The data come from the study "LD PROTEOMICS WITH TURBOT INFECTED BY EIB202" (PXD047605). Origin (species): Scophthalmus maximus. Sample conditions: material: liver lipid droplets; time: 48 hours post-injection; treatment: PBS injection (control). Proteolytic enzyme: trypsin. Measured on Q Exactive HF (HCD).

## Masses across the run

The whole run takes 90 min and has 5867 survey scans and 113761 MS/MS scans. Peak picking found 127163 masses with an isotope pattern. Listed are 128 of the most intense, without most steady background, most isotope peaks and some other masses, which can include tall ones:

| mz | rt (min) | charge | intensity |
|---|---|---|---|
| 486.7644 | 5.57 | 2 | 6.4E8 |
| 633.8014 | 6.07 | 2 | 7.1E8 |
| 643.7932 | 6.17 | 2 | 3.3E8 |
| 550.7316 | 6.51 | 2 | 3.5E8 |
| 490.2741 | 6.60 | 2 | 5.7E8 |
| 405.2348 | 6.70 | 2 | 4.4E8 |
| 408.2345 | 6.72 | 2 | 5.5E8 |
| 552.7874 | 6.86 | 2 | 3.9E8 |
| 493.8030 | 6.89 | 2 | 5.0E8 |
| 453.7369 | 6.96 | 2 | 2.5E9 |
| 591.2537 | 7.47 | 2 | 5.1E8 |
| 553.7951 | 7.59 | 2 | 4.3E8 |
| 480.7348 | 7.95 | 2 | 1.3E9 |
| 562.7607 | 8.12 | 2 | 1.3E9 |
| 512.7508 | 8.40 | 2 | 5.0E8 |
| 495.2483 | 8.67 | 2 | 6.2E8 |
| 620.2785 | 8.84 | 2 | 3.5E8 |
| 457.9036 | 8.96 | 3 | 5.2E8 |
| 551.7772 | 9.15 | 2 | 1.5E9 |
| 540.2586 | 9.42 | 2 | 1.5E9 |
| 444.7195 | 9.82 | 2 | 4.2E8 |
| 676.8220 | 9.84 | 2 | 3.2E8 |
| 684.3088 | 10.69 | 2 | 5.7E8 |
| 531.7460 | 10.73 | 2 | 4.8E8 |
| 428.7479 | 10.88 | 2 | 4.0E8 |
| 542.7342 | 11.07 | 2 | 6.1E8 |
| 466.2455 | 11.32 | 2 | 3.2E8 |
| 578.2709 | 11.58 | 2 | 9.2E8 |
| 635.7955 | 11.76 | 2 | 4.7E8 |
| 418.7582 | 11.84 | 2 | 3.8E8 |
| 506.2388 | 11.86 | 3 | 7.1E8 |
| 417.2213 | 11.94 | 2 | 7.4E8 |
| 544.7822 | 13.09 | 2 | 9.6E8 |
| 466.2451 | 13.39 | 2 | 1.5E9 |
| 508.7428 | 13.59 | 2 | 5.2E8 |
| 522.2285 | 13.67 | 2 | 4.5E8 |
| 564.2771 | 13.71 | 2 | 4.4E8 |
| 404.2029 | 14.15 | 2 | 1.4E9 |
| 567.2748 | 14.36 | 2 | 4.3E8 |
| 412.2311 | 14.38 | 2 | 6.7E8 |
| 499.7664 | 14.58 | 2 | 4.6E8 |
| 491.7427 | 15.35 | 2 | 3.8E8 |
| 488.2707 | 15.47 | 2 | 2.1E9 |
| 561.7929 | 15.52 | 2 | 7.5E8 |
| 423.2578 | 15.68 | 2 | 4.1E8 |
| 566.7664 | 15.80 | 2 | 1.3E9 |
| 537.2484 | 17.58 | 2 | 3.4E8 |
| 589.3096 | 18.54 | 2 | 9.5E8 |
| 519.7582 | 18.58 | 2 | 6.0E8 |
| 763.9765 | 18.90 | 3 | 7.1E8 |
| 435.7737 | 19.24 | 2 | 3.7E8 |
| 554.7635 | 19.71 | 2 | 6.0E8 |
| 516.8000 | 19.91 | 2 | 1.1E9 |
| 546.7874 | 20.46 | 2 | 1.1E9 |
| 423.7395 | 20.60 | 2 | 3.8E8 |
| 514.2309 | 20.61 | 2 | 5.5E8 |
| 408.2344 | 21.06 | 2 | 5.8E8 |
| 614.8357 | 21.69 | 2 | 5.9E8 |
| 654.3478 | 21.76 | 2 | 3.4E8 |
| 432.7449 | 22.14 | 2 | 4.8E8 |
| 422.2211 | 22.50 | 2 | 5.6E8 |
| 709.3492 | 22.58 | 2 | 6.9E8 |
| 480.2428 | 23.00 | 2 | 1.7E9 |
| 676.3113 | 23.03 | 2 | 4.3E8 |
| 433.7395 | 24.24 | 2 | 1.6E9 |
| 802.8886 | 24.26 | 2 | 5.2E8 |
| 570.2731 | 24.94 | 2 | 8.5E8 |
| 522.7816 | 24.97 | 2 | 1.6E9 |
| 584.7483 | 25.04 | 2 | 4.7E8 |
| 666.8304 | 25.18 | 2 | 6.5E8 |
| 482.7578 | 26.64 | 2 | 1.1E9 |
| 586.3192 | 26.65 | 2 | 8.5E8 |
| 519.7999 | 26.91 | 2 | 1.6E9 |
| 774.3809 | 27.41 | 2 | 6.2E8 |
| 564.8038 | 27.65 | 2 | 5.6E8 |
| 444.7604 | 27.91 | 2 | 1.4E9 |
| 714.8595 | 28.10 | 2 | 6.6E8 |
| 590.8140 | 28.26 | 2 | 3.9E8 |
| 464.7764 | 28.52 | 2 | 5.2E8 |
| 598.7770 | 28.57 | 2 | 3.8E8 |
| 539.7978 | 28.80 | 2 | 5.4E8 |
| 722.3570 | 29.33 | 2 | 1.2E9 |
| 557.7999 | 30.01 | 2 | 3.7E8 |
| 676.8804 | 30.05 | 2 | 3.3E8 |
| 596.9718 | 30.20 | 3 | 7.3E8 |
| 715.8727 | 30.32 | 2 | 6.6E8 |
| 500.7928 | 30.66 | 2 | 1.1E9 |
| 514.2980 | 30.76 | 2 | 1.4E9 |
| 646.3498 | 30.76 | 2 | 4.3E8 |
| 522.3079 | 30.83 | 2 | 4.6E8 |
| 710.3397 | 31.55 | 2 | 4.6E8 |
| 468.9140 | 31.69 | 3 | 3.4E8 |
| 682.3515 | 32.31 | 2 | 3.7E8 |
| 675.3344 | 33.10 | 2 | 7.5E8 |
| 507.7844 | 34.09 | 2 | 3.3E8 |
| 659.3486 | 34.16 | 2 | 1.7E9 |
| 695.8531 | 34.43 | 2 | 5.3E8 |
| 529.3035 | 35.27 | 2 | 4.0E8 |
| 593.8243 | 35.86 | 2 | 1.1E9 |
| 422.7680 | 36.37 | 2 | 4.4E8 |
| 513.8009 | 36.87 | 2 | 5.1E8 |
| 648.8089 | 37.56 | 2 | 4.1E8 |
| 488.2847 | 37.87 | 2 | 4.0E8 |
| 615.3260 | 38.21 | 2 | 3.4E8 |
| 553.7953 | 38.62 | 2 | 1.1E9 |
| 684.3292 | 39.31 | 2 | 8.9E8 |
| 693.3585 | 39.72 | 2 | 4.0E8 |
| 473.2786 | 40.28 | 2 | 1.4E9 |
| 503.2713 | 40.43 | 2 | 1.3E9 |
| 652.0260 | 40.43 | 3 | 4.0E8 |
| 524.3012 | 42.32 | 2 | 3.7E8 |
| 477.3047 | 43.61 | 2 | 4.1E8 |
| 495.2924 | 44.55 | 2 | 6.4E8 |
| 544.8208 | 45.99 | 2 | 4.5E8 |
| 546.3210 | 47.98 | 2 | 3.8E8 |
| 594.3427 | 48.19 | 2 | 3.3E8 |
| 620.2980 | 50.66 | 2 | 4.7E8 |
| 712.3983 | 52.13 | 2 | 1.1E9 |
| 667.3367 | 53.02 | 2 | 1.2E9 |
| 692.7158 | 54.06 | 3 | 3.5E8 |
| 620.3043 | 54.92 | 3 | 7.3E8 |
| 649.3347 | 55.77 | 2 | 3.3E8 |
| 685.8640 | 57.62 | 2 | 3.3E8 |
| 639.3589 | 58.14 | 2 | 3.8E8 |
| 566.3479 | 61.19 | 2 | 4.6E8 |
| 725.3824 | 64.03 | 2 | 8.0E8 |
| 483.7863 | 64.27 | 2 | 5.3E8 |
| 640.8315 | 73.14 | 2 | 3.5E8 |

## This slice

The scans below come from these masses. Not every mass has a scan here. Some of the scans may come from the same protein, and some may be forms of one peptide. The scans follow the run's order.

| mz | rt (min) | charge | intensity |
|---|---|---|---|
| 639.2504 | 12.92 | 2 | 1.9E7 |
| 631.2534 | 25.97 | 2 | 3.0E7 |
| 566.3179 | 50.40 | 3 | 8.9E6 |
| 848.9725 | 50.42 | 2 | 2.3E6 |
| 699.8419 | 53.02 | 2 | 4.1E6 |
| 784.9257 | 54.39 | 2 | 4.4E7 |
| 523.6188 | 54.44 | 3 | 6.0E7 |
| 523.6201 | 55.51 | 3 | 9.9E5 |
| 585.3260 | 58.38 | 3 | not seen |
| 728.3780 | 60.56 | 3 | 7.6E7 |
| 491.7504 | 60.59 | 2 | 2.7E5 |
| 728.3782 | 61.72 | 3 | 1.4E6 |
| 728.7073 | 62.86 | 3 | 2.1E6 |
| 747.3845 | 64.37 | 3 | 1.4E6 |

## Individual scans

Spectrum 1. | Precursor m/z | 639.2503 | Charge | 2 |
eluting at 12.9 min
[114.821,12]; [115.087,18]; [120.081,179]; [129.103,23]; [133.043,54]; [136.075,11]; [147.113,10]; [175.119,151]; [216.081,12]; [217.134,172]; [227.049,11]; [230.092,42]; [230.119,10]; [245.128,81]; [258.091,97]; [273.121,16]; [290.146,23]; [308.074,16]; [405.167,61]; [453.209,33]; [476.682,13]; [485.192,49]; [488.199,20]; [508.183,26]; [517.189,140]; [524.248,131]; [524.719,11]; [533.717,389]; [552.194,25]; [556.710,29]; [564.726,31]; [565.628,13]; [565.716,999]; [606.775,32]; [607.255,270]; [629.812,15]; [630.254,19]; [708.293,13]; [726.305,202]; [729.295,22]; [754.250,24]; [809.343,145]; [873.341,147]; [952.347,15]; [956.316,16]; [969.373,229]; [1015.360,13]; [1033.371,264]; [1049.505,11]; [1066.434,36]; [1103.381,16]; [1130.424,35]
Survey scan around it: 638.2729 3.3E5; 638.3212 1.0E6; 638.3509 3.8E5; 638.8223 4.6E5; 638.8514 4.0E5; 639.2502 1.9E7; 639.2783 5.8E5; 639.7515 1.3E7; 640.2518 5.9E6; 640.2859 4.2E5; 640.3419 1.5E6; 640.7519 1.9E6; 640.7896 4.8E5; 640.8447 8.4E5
Likeliest peptide: FPC[Carbamidomethyl]M[Oxidation]SDAYDR (prob. 99%)
From: Purine nucleoside phosphorylase (LOC118310465, A0A8D3ABK5)
Fragment matches: y9++ at 565.716, y9-CH4SO++ at 533.717, precursor-CH4SO++ at 607.255, y8 at 1033.371, y8-CH4SO at 969.373, y6 at 726.305, imm. F at 120.081, a2 at 217.134, y1 at 175.119, y7 at 873.341, y7-CH4SO at 809.343, y8++ at 517.189, y4 at 524.248, PC[Carbamidomethyl] internal at 258.091, b2 at 245.128, imm. C(cam) at 133.043, y8-CH4SO++ at 485.192, y9 at 1130.424, y3 at 453.209, y9-H2O++ at 556.710, y8-H2O++ at 508.183, b4 at 552.194, b6 at 754.250, y2 at 290.146, b4-CH4SO at 488.199, C[Carbamidomethyl]M[Oxidation] internal at 308.074, b9 at 1103.381, y2-NH3 at 273.121, y8-H2O at 1015.360, y6-H2O at 708.293, imm. Y at 136.075

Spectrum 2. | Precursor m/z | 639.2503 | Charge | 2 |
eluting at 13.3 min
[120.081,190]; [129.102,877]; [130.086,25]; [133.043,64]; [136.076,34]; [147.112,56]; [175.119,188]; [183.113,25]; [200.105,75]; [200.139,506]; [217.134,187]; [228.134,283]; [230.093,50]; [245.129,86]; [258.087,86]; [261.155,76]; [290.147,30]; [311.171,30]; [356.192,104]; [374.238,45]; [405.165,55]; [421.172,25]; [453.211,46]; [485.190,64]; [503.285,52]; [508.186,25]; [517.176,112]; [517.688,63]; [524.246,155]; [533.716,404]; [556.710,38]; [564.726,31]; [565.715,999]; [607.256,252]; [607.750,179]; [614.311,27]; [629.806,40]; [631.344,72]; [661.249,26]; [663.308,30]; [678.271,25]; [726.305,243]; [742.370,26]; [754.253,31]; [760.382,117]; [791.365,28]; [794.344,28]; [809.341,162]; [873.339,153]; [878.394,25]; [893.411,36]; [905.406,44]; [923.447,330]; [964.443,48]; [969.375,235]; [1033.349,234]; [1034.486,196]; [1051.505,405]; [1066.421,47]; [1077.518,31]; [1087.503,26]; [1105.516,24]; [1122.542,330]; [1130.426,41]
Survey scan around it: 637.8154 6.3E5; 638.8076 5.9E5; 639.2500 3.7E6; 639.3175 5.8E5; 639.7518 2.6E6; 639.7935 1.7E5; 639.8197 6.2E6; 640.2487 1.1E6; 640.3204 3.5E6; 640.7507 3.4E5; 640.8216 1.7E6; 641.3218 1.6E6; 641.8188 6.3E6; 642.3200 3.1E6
The same precursor as scan 1 and at about the same time. Shared peaks include scan 1's y1, y2, y3, y4, y6, y7, y9 and y9++.
Likeliest peptide: FPC[Carbamidomethyl]M[Oxidation]SDAYDR (prob. 99%)
From: Purine nucleoside phosphorylase (LOC118310465, A0A8D3ABK5)
Fragment matches: y9++ at 565.715, y9-CH4SO++ at 533.716, y6 at 726.305, y8-CH4SO at 969.375, imm. F at 120.081, y1 at 175.119, a2 at 217.134, y7-CH4SO at 809.341, y4 at 524.246, y7 at 873.339, b2 at 245.129, imm. C(cam) at 133.043, y9-CH4SO at 1066.421, y3 at 453.211, y9 at 1130.426, y9-H2O++ at 556.710, imm. Y at 136.076, b6 at 754.253, y2 at 290.147, y8-H2O++ at 508.186

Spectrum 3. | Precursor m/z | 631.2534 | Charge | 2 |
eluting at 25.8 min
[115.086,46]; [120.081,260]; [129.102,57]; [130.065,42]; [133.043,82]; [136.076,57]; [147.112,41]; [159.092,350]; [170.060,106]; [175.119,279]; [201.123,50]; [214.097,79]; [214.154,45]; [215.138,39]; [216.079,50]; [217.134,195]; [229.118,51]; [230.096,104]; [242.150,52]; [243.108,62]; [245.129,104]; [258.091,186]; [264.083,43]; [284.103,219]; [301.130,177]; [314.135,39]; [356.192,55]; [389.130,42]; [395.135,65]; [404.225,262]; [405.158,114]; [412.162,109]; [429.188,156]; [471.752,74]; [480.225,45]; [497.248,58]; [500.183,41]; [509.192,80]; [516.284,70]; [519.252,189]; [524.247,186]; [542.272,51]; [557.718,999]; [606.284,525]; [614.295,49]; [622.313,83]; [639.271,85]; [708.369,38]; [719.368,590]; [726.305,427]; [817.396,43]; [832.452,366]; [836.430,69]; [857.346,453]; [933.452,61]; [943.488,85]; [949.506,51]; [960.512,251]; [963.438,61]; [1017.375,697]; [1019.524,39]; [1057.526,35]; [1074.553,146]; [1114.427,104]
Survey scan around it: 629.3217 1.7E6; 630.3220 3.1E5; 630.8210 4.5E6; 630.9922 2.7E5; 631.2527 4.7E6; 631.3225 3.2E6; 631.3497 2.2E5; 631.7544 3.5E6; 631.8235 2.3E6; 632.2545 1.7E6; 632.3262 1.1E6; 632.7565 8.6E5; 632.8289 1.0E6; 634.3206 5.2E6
Against scan 1, the neutral mass is about 15.99 Da lighter. Recurring here: scan 1's b2, y1, y4 and y6. Shifted by that mass, divided by the ion's charge: scan 1's y7 to 857.346, y8 to 1017.375, y8++ to 509.192, y9 to 1114.427, y9++ to 557.718.
Likeliest peptide: FPC[Carbamidomethyl]MSDAYDR (prob. 99%)
From: Purine nucleoside phosphorylase (LOC118310465, A0A8D3ABK5)
Fragment matches: y9++ at 557.718, y8 at 1017.375, y7 at 857.346, y6 at 726.305, y1 at 175.119, imm. F at 120.081, a2 at 217.134, PC[Carbamidomethyl] internal at 258.091, y4 at 524.247, b3 at 405.158, y9 at 1114.427, PC[Carbamidomethyl]-CO internal at 230.096, b2 at 245.129, y5 at 639.271, imm. C(cam) at 133.043, y8++ at 509.192, imm. Y at 136.076, PC[Carbamidomethyl]M internal at 389.130, y8-H2O++ at 500.183

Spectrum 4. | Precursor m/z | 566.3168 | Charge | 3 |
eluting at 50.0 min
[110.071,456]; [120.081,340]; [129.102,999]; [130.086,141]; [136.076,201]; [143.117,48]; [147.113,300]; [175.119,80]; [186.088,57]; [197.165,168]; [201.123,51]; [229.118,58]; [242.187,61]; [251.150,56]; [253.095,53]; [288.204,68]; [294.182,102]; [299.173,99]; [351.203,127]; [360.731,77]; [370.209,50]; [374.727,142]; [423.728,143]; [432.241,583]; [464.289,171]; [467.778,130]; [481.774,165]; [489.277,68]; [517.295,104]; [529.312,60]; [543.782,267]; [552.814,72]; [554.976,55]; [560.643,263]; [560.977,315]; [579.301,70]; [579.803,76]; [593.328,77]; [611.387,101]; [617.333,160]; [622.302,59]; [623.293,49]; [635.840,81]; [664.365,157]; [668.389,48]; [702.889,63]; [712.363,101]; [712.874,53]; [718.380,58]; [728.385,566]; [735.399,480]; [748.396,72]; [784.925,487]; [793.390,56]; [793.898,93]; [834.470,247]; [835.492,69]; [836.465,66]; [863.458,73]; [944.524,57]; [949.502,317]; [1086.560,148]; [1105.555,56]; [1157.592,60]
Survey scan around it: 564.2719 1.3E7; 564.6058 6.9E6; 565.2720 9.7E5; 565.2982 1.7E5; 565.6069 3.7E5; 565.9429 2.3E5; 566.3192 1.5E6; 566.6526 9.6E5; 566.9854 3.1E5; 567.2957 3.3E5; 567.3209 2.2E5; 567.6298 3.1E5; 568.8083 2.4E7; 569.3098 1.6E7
Likeliest peptide: KLGQLAHDVAAELGFK (prob. 99%)
From: Purine nucleoside phosphorylase (LOC118310465, A0A8D3ABK5)
Fragment matches: y1-H2O at 129.102, b8++ at 432.241, y14++ at 728.385, y15++ at 784.925, y7 at 735.399, imm. H at 110.071, imm. F at 120.081, y9 at 949.502, precursor-NH3+++ M+1 at 560.977, y1 at 147.113, y10++ at 543.782, precursor-NH3+++ at 560.643, y8 at 834.470, y4 at 464.289, b9++ at 481.774, b12++ at 617.333, y6 at 664.365, y10 at 1086.560, b8-NH3++ at 423.728, b7++ at 374.727, y1-NH3 at 130.086, y3 at 351.203, b10++ at 517.295, y2 at 294.182, b6 at 611.387, LGQ internal at 299.173, y12++ at 635.840, y5 at 593.328, y11++ M+1 at 579.803, b11++ at 552.814, y11++ at 579.301, b2 at 242.187, y11 at 1157.592, y7-NH3 at 718.380, b9-H2O at 944.524, GQ internal at 186.088, HD internal at 253.095, GQLA internal at 370.209

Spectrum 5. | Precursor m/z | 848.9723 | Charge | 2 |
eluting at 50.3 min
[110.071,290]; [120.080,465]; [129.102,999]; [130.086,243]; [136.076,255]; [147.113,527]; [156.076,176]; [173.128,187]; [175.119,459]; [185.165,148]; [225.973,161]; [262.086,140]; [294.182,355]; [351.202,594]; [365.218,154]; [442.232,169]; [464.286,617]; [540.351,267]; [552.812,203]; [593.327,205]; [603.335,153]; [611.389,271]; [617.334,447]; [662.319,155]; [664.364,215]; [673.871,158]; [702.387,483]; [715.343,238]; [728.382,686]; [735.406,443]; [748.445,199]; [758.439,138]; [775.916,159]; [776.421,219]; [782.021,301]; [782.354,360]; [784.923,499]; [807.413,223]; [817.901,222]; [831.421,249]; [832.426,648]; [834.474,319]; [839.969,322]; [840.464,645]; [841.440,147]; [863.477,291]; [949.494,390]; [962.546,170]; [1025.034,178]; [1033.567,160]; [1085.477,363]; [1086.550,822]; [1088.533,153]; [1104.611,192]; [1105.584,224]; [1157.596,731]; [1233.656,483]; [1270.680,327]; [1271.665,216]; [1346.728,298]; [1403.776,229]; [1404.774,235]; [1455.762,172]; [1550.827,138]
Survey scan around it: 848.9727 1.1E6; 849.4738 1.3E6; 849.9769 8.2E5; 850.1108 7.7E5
Same neutral mass as scan 4, at another charge and at about the same time. Recurring here: scan 4's y6, y7, y8, y9, y10, y11, y14++ and y15++.
Likeliest peptide: KLGQLAHDVAAELGFK (prob. 99%)
From: Purine nucleoside phosphorylase (LOC118310465, A0A8D3ABK5)
Fragment matches: y1-H2O at 129.102, y10 at 1086.550, y11 at 1157.596, y14++ at 728.382, precursor-NH3++ at 840.464, y4 at 464.286, y3 at 351.202, y1 at 147.113, y15++ at 784.923, b12 at 1233.656, b14++ at 702.387, imm. F at 120.080, b12++ at 617.334, y7 at 735.406, y9 at 949.494, y2 at 294.182, y12 at 1270.680, precursor-H2O++ at 839.969, y8 at 834.474, b13 at 1346.728, b8 at 863.477, imm. H at 110.071, b6 at 611.389, b5 at 540.351, y1-NH3 at 130.086, b14 M+1 at 1404.774, b14 at 1403.776, y15-NH3++ at 776.421, y6 at 664.364, y5 at 593.327, b11++ at 552.812, b7 at 748.445, b11 at 1104.611, y14 at 1455.762, b9 at 962.546, b10 at 1033.567, b15++ at 775.916, b13++ at 673.871, b15 at 1550.827

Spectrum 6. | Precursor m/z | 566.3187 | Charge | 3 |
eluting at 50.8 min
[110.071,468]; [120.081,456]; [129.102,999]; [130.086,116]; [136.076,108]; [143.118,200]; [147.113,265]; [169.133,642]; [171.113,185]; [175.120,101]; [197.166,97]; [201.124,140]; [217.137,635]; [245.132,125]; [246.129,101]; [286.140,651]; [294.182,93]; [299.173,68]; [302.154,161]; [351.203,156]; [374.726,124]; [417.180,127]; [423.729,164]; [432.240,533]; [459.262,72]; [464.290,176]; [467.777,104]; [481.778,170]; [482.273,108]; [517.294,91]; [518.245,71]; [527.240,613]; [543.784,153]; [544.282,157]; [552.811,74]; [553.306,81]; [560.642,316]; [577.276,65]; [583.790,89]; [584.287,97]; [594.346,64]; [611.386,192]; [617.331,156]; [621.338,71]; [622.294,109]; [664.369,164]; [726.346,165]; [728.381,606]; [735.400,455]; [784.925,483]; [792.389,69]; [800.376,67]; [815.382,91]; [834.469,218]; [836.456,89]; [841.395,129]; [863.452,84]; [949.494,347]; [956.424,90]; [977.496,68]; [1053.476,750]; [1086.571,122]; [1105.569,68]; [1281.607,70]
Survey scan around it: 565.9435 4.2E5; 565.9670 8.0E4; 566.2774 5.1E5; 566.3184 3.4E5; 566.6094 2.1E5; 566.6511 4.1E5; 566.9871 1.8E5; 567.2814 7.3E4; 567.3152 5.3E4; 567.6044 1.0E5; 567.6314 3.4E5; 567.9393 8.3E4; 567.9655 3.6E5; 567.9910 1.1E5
Same neutral mass as scan 5, in a different charge state. Shared peaks include scan 5's y4, y6, y7, y8, y9, y10, y14++ and y15++.
Likeliest peptide: KLGQLAHDVAAELGFK (prob. 99%)
From: Purine nucleoside phosphorylase (LOC118310465, A0A8D3ABK5)
Fragment matches: y1-H2O at 129.102, DVA internal at 286.140, y14++ at 728.381, b8++ at 432.240, y15++ at 784.925, imm. H at 110.071, imm. F at 120.081, y7 at 735.400, y9 at 949.494, precursor-NH3+++ at 560.642, y1 at 147.113, y8 at 834.469, LG-CO internal at 143.118, b6 at 611.386, LG internal at 171.113, y4 at 464.290, b9++ at 481.778, b8-NH3++ at 423.729, y6 at 664.369, y10++ M+1 at 544.282, y3 at 351.203, b12++ at 617.331, y10++ at 543.784, b7++ at 374.726, y10 at 1086.571, y1-NH3 at 130.086, y2 at 294.182, b10++ at 517.294, b11++ at 552.811, LGQ internal at 299.173

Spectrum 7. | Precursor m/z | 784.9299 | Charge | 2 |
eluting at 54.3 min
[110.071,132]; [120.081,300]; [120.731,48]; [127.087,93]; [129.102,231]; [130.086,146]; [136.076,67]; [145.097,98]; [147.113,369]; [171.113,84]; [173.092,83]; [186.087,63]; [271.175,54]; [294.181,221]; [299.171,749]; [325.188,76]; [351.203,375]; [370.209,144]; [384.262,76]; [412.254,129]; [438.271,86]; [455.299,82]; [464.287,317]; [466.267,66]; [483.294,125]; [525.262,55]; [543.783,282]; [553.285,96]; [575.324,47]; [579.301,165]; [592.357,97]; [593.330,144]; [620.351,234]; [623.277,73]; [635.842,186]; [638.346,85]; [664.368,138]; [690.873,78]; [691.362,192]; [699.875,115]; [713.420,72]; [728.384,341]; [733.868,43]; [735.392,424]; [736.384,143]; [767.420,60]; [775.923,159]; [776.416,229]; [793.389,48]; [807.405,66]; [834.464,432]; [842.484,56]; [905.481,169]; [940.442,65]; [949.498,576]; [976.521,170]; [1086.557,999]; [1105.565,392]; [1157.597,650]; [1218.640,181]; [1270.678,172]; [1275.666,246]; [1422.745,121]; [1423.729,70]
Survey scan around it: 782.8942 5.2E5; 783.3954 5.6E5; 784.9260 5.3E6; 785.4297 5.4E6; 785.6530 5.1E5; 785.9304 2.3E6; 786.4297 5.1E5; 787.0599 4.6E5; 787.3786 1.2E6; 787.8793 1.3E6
Compared with scan 4, this peptide measures about 128.08 Da lighter. Shared peaks include scan 4's y6, y9, y10, y10++, y11, y11++, y12++ and y14++. Moved by the same mass, divided by the ion's charge: scan 4's b6 to 483.294 (b5 here), b12++ to 553.285 (b11++ here).
Likeliest peptide: LGQLAHDVAAELGFK (prob. 90%)
From: Purine nucleoside phosphorylase (LOC118310465, A0A8D3ABK5)
Fragment matches: y10 at 1086.557, b3 at 299.171, y11 at 1157.597, y9 at 949.498, b11 at 1105.565, y3 at 351.203, y1 at 147.113, y14++ at 728.384, y4 at 464.287, imm. F at 120.081, y10++ at 543.783, b13 at 1275.666, b6 at 620.351, y1-H2O at 129.102, precursor-NH3++ at 776.416, y2 at 294.181, y13-NH3++ at 691.362, y12++ at 635.842, b12 at 1218.640, y12 at 1270.678, b10 at 976.521, b9 at 905.481, y11++ at 579.301, precursor-H2O++ at 775.923, y1-NH3 at 130.086, GQLA internal at 370.209, y5 at 593.330, y6 at 664.368, imm. H at 110.071, b4 at 412.254, b5 at 483.294, b14 at 1422.745, y13++ at 699.875, a6 at 592.357, b11++ at 553.285, b2 at 171.113, a5 at 455.299, y13-H2O++ at 690.873, a4 at 384.262, b5-NH3 at 466.267, GQ internal at 186.087, a3 at 271.175, y5-H2O at 575.324

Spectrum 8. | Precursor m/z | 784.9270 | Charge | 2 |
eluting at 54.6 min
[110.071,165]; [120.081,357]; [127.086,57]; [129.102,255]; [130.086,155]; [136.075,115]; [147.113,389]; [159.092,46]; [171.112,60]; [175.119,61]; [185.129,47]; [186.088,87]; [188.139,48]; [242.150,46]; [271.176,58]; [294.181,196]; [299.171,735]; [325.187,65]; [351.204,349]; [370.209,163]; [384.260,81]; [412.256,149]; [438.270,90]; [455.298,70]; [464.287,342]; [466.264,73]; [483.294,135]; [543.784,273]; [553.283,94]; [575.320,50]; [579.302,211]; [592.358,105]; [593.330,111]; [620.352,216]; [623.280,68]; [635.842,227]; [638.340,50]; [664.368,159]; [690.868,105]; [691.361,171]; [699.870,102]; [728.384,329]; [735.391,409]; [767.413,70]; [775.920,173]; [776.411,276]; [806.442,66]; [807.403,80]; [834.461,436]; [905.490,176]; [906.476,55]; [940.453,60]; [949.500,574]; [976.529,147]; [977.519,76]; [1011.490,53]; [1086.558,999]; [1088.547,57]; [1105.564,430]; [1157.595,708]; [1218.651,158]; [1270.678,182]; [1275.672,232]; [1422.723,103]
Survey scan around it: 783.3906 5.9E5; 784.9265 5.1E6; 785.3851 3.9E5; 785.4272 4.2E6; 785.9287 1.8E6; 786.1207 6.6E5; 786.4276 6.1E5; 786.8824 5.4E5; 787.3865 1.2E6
Same precursor as scan 7 and at about the same time. Recurring here: that scan's y10, y10++, y11, y11++, y12, y12++, y13++ and y14++.
Likeliest peptide: LGQLAHDVAAELGFK (prob. 99%)
From: Purine nucleoside phosphorylase (LOC118310465, A0A8D3ABK5)
Fragment matches: y10 at 1086.558, b3 at 299.171, y11 at 1157.595, y9 at 949.500, b11 at 1105.564, y1 at 147.113, imm. F at 120.081, y3 at 351.204, y4 at 464.287, y14++ at 728.384, precursor-NH3++ at 776.411, y10++ at 543.784, y1-H2O at 129.102, b13 at 1275.672, y12++ at 635.842, b6 at 620.352, y11++ at 579.302, y2 at 294.181, y12 at 1270.678, b9 at 905.490, precursor-H2O++ at 775.920, y13-NH3++ at 691.361, imm. H at 110.071, GQLA internal at 370.209, y6 at 664.368, b12 at 1218.651, y1-NH3 at 130.086, b4 at 412.256, b10 at 976.529, b5 at 483.294, y5 at 593.330, y13-H2O++ at 690.868, a6 at 592.358, y13++ at 699.870, b11++ at 553.283, GQ internal at 186.088, a4 at 384.260, b5-NH3 at 466.264, a5 at 455.298, b2 at 171.112, a3 at 271.176, b11-NH3 at 1088.547, y5-H2O at 575.320, b13++ at 638.340, LA internal at 185.129, QL internal at 242.150

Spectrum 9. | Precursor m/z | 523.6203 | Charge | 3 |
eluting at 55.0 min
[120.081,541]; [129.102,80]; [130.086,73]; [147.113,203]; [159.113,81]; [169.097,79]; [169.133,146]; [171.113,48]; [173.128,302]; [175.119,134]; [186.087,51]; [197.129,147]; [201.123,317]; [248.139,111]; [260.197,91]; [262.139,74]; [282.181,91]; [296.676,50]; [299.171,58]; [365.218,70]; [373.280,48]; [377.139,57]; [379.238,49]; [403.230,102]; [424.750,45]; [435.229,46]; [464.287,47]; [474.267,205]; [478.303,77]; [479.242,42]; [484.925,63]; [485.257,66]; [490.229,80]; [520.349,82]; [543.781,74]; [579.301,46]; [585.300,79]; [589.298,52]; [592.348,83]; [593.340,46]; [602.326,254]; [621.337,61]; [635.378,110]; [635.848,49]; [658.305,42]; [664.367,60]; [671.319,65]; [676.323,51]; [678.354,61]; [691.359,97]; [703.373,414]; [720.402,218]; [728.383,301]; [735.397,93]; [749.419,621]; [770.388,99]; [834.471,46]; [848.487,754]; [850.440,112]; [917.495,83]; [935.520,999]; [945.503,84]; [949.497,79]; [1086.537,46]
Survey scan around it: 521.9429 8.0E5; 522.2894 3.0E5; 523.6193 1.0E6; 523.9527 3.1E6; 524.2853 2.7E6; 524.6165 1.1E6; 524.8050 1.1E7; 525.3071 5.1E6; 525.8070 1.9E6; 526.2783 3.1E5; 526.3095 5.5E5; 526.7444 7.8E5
The same neutral mass as scan 8, in a different charge state and at about the same time. Recurring here: scan 8's y1, y4, y6, y9, y10++, y11++, y12++ and y14++.
Likeliest peptide: LGQLAHDVAAELGFK (prob. 99%)
From: Purine nucleoside phosphorylase (LOC118310465, A0A8D3ABK5)
Fragment matches: imm. F at 120.081, y14++ at 728.383, y1 at 147.113, y13-NH3++ at 691.359, y7 at 735.397, y1-H2O at 129.102, y9 at 949.497, y10++ at 543.781, y1-NH3 at 130.086, y6 at 664.367, b3 at 299.171, y12++ at 635.848, b2 at 171.113, y4 at 464.287, y8 at 834.471, y11++ at 579.301

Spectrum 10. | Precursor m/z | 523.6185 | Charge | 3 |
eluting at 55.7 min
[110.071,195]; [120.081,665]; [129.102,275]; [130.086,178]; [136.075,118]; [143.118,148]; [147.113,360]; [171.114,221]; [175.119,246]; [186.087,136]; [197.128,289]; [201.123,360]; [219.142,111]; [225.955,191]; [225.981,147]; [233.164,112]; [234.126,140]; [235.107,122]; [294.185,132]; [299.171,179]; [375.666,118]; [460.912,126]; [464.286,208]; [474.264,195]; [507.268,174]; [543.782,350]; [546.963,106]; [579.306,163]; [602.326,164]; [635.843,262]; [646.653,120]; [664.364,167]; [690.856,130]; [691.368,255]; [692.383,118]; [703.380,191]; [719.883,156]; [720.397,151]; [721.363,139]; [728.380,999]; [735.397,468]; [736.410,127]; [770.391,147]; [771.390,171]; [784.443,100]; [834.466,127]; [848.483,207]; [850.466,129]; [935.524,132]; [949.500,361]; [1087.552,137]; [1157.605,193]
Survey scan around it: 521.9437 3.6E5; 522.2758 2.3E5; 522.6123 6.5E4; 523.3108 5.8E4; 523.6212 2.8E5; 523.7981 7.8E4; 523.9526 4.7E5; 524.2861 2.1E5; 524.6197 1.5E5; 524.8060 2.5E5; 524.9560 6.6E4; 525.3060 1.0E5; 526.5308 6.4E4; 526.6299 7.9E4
The same precursor as scan 9. Recurring here: scan 9's y6, y7, y8, y9, y10++, y11++, y12++ and y14++.
Likeliest peptide: LGQLAHDVAAELGFK (prob. 99%)
From: Purine nucleoside phosphorylase (LOC118310465, A0A8D3ABK5)
Fragment matches: y14++ at 728.380, imm. F at 120.081, y7 at 735.397, y9 at 949.500, y1 at 147.113, y10++ at 543.782, y1-H2O at 129.102, y12++ at 635.843, y13-NH3++ at 691.368, b2 at 171.114, y4 at 464.286, imm. H at 110.071, y11 at 1157.605, b3 at 299.171, y1-NH3 at 130.086, y6 at 664.364, y11++ at 579.306, y14-NH3++ at 719.883, a2 at 143.118, b11-H2O at 1087.552, GQ internal at 186.087, y2 at 294.185, y13-H2O++ at 690.856, y8 at 834.466

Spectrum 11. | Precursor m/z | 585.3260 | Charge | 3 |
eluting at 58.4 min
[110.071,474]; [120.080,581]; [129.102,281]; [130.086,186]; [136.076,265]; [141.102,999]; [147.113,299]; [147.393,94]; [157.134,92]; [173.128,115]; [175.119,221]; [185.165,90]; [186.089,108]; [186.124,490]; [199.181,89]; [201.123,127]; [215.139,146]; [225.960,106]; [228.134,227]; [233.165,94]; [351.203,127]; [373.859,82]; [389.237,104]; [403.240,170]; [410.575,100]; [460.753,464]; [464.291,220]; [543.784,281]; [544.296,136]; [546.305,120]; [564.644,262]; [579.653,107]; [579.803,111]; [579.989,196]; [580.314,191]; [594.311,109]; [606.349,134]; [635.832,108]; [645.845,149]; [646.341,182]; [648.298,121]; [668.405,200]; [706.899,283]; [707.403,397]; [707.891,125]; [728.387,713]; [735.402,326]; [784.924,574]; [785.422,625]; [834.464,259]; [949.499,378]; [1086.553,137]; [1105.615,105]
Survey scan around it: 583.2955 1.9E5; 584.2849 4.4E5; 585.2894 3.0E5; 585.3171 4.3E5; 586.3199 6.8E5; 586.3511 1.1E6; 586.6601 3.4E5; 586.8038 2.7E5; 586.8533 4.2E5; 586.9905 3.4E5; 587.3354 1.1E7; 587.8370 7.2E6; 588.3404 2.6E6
Against scan 6, this peptide measures about 57.02 Da heavier. Recurring here: that scan's y4, y7, y8, y9, y10, y10++, y14++ and y15++. Moved by the same mass, divided by the ion's charge: that scan's b6 to 668.405, b7++ to 403.240, b8++ to 460.753, b12++ to 645.845.
Likeliest peptide: [Carbamidomethyl]-KLGQLAHDVAAELGFK (prob. 50%); K[Carbamidomethyl]LGQLAHDVAAELGFK (prob. 35%)
From: Purine nucleoside phosphorylase (LOC118310465, A0A8D3ABK5)
Fragment matches, taking the likeliest candidate: b2-H2O++ at 141.102, y14++ at 728.387, y15++ M+1 at 785.422, imm. F at 120.080, y15++ at 784.924, b1 at 186.124, imm. H at 110.071, b8++ at 460.753, y9 at 949.499, y7 at 735.402, y1 at 147.113, y10++ at 543.784, y1-H2O at 129.102, y8 at 834.464, y4 at 464.291, b6 at 668.405, precursor-NH3+++ M+1 at 579.989, y1-NH3 at 130.086, b12++ M+1 at 646.341, b7++ at 403.240, b12++ at 645.845, y10 at 1086.553, y3 at 351.203, y12++ at 635.832, GQ internal at 186.089, precursor-NH3+++ at 579.653

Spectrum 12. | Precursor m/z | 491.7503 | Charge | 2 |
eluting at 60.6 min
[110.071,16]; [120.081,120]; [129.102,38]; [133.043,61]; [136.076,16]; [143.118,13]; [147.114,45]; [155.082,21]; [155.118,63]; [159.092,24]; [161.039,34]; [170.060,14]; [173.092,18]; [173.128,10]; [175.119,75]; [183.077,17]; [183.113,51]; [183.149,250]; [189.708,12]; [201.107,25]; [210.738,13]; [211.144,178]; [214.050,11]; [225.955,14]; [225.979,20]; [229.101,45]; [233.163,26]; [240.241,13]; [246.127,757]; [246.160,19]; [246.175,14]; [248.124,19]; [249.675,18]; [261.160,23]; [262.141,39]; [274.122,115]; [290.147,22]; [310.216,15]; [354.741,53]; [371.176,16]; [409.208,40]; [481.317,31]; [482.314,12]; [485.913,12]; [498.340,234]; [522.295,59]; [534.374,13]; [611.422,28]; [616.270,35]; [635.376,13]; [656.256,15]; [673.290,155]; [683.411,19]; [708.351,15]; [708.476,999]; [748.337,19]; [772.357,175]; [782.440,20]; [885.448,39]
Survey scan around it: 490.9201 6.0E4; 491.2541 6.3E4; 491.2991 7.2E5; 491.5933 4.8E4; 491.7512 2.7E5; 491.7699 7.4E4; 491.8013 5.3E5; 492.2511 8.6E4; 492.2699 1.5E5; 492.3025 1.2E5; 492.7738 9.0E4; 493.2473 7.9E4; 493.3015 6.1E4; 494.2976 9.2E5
Likeliest peptide: PLVGPNDDR (prob. 99%)
From: Purine nucleoside phosphorylase (LOC118310465, A0A8D3ABK5)
Fragment matches: a2 at 183.149, b2 at 211.144, y7 at 772.357, y6 at 673.290, y1 at 175.119, y8 at 885.448, y5 at 616.270, y2 at 290.147, b3 at 310.216

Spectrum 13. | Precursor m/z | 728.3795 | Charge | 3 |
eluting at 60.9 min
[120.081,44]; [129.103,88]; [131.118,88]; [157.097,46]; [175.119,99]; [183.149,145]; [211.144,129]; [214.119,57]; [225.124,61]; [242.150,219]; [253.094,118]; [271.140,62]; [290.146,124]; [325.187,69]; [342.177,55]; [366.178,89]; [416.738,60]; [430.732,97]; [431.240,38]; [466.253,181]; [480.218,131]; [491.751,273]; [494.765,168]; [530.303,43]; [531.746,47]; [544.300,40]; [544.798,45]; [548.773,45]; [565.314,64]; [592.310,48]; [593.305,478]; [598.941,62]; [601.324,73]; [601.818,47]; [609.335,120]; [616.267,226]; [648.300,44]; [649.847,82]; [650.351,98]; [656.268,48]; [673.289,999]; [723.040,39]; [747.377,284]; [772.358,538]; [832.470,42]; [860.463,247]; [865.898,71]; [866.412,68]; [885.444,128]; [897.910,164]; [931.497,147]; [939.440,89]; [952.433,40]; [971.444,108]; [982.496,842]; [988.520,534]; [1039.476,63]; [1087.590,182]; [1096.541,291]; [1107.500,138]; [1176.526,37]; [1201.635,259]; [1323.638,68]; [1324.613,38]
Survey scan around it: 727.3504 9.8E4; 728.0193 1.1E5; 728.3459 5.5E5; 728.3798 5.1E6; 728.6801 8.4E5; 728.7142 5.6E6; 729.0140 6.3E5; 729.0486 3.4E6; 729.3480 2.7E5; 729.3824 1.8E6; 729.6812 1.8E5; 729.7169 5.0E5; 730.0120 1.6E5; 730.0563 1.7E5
Compared with scan 12, the neutral mass is about 1200.63 Da heavier. The peaks in common include scan 12's y1, y2, y5, y6, y7 and y8.
Likeliest peptide: DHINLPGIAGVNPLVGPNDDR (prob. 99%)
From: Purine nucleoside phosphorylase (LOC118310465, A0A8D3ABK5)
Fragment matches: y6 at 673.289, y9 at 982.496, y7 at 772.358, b10 at 988.520, b5 at 593.305, y10 at 1096.541, b7 at 747.377, y9++ at 491.751, b12 at 1201.635, b8 at 860.463, y5 at 616.267, GIA internal at 242.150, b11 at 1087.590, b9++ at 466.253, b10++ at 494.765, b9 at 931.497, LP-CO internal at 183.149, b4 at 480.218, LP internal at 211.144, y8 at 885.444, y2 at 290.146, b2 at 253.094, y1 at 175.119, b13++ M+1 at 650.351, b8++ at 430.732, b3 at 366.178, GV-CO internal at 129.103, b13++ at 649.847, b12++ at 601.324, NLP internal at 325.187, a5 at 565.314, GVN internal at 271.140, VN internal at 214.119, AGVN internal at 342.177, b12-H2O++ at 592.310, y6-NH3 at 656.268, GV internal at 157.097, b11++ M+1 at 544.798, y10++ at 548.773, a8 at 832.470, b11++ at 544.300

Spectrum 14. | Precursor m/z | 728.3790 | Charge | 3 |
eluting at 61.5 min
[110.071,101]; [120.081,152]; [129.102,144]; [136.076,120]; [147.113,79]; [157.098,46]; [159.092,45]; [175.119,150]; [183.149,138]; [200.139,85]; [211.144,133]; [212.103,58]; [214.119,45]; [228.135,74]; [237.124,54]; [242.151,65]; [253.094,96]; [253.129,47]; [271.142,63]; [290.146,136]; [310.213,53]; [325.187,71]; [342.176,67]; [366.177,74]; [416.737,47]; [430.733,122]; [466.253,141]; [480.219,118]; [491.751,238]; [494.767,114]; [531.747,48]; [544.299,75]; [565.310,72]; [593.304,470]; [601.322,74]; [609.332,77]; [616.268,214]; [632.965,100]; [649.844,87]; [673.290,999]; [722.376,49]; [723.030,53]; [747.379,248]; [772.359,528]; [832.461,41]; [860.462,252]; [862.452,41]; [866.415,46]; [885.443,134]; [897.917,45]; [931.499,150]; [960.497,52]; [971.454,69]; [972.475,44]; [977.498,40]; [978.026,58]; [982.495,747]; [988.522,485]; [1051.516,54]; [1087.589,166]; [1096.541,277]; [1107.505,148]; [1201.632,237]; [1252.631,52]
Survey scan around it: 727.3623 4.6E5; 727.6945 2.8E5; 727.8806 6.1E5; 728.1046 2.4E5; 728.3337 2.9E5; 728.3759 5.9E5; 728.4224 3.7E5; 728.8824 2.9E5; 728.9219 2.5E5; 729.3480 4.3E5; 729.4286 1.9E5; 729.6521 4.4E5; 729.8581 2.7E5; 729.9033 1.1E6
Same precursor as scan 13. Recurring here: that scan's y2, y5, y6, y7, y8, y9, y9++ and y10.
Likeliest peptide: DHINLPGIAGVNPLVGPNDDR (prob. 99%)
From: Purine nucleoside phosphorylase (LOC118310465, A0A8D3ABK5)
Fragment matches: y6 at 673.290, y9 at 982.495, y7 at 772.359, b10 at 988.522, b5 at 593.304, y10 at 1096.541, b8 at 860.462, b7 at 747.379, y9++ at 491.751, b12 at 1201.632, y5 at 616.268, b11 at 1087.589, b9 at 931.499, y1 at 175.119, GV-CO internal at 129.102, b9++ at 466.253, LP-CO internal at 183.149, y2 at 290.146, y8 at 885.443, LP internal at 211.144, b8++ at 430.733, b4 at 480.219, b10++ at 494.767, imm. H at 110.071, b2 at 253.094, b13++ at 649.844, IN-CO internal at 200.139, b11++ at 544.299, b12++ at 601.322, b3 at 366.177, IN internal at 228.135, a5 at 565.310, NLP internal at 325.187, AGVN internal at 342.176, GIA internal at 242.151, GVN internal at 271.142, NP internal at 212.103, PLV internal at 310.213, y12 at 1252.631, precursor-H2O+++ at 722.376, GV internal at 157.098, VN internal at 214.119

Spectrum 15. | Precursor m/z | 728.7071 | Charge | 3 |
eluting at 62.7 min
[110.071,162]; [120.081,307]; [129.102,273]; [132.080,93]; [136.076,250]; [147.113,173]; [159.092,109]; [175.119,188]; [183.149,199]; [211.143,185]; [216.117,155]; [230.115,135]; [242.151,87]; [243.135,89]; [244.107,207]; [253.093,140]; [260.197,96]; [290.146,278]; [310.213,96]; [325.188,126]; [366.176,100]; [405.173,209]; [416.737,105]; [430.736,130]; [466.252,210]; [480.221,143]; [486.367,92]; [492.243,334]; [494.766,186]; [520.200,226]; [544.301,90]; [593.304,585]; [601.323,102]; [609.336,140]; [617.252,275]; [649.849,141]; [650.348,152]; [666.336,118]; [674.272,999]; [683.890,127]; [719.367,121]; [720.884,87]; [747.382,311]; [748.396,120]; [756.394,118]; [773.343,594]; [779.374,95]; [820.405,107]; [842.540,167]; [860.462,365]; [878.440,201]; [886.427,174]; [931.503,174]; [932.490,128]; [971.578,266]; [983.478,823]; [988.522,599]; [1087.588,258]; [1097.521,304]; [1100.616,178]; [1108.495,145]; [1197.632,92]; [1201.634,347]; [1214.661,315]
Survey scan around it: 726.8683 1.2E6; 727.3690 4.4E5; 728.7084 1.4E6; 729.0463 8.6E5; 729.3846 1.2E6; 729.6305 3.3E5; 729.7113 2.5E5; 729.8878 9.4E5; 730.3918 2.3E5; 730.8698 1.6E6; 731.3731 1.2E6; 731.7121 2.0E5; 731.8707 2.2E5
Compared with scan 13, this peptide measures about 0.98 Da heavier. The peaks in common include scan 13's b10++, b11, b11++, b12, b12++, b13++, y1 and y2. Moved by the same mass: scan 13's y5 to 617.252, y6 to 674.272, y7 to 773.343, y8 to 886.427, y9 to 983.478.
Likeliest peptide: DHINLPGIAGVNPLVGPN[Deamidated]DDR (prob. 99%)
From: Purine nucleoside phosphorylase (LOC118310465, A0A8D3ABK5)
Fragment matches: y6 at 674.272, y9 at 983.478, b10 at 988.522, y7 at 773.343, b5 at 593.304, b8 at 860.462, b12 at 1201.634, y9++ at 492.243, b7 at 747.382, y10 at 1097.521, y2 at 290.146, y5 at 617.252, b11 at 1087.588, y4 at 520.200, b9++ at 466.252, y3 at 405.173, LP-CO internal at 183.149, y1 at 175.119, b10++ at 494.766, LP internal at 211.143, y8 at 886.427, b9 at 931.503, imm. H at 110.071, b13++ M+1 at 650.348, b4 at 480.221, b13++ at 649.849, b2 at 253.093, b8++ at 430.736, NLP internal at 325.188, y14++ at 719.367, b12++ at 601.323, b3 at 366.176, PLV internal at 310.213, b11++ at 544.301, GIA internal at 242.151

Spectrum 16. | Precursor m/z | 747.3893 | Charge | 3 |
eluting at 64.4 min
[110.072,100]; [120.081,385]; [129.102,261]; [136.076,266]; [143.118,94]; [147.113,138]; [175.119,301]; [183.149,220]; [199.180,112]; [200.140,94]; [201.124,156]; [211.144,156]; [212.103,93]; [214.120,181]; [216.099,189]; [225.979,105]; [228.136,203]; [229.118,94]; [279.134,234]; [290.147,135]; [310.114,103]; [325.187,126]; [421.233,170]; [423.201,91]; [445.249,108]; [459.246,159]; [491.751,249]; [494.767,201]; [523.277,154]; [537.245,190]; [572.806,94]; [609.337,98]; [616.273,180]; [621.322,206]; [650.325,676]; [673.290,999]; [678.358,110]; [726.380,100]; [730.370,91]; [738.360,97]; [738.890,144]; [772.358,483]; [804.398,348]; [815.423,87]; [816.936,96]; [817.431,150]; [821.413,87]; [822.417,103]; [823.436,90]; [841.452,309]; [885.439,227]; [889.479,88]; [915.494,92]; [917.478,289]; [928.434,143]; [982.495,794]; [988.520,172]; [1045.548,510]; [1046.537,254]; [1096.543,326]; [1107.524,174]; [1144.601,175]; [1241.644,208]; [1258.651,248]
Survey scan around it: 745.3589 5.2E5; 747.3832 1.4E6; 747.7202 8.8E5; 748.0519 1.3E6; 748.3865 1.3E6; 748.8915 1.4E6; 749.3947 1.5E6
Against scan 13, the neutral mass is about 57.03 Da heavier. Shared peaks include that scan's y2, y5, y6, y7, y8, y9, y9++ and y10. Shifted by that mass: scan 13's b3 to 423.201, b4 to 537.245, b5 to 650.325, b7 to 804.398, b8 to 917.478.
Likeliest peptide: DH[Carbamidomethyl]INLPGIAGVNPLVGPNDDR (prob. 60%); D[Carbamidomethyl]HINLPGIAGVNPLVGPNDDR (prob. 10%); something unlisted (prob. 30%)
From: Purine nucleoside phosphorylase (LOC118310465, A0A8D3ABK5), if the peptide is right
Fragment matches, taking the likeliest candidate: y6 at 673.290, y9 at 982.495, b5 at 650.325, b10 at 1045.548, y7 at 772.358, b7 at 804.398, y10 at 1096.543, y1 at 175.119, b8 at 917.478, y9++ at 491.751, b12 at 1258.651, y8 at 885.439, LP-CO internal at 183.149, b12-NH3 at 1241.644, b12-NH3++ at 621.322, IN internal at 228.136, b9++ at 494.767, b4 at 537.245, VN internal at 214.120, y5 at 616.273, b11 at 1144.601, b9 at 988.520, b8++ at 459.246, LP internal at 211.144, b10++ at 523.277, y2 at 290.147, NLP internal at 325.187, b13++ at 678.358, b2 at 310.114, b14-NH3++ at 726.380, imm. H at 110.072, b11++ at 572.806, IN-CO internal at 200.140, b3++ at 212.103, b3 at 423.201

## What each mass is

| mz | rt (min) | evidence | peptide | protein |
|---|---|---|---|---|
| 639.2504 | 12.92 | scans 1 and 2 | FPC[Carbamidomethyl]M[Oxidation]SDAYDR | Purine nucleoside phosphorylase (A0A8D3ABK5) |
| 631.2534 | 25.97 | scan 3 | FPC[Carbamidomethyl]MSDAYDR | Purine nucleoside phosphorylase (A0A8D3ABK5) |
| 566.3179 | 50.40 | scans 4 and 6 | KLGQLAHDVAAELGFK | Purine nucleoside phosphorylase (A0A8D3ABK5) |
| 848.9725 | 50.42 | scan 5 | KLGQLAHDVAAELGFK | Purine nucleoside phosphorylase (A0A8D3ABK5) |
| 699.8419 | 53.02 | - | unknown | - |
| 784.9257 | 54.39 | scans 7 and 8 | LGQLAHDVAAELGFK | Purine nucleoside phosphorylase (A0A8D3ABK5) |
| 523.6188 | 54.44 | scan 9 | LGQLAHDVAAELGFK | Purine nucleoside phosphorylase (A0A8D3ABK5) |
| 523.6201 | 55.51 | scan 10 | LGQLAHDVAAELGFK | Purine nucleoside phosphorylase (A0A8D3ABK5) |
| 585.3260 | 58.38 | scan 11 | [Carbamidomethyl]-KLGQLAHDVAAELGFK (site uncertain) | Purine nucleoside phosphorylase (A0A8D3ABK5) |
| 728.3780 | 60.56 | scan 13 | DHINLPGIAGVNPLVGPNDDR | Purine nucleoside phosphorylase (A0A8D3ABK5) |
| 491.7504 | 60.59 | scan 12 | PLVGPNDDR | Purine nucleoside phosphorylase (A0A8D3ABK5) |
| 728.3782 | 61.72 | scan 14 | DHINLPGIAGVNPLVGPNDDR | Purine nucleoside phosphorylase (A0A8D3ABK5) |
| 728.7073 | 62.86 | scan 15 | DHINLPGIAGVNPLVGPN[Deamidated]DDR | Purine nucleoside phosphorylase (A0A8D3ABK5) |
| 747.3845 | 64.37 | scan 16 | DH[Carbamidomethyl]INLPGIAGVNPLVGPNDDR (uncertain) | Purine nucleoside phosphorylase (A0A8D3ABK5), if the peptide is right |

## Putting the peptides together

- Scans 1, 2, 3, 4, 5, 6, 7, 8, 9, 10, 11, 12, 13, 14 and 15: 5 peptides of Purine nucleoside phosphorylase (LOC118310465, A0A8D3ABK5). These scans cover residues 137-157 and 162-187 of its 291 residues. Scan 16 may belong here too.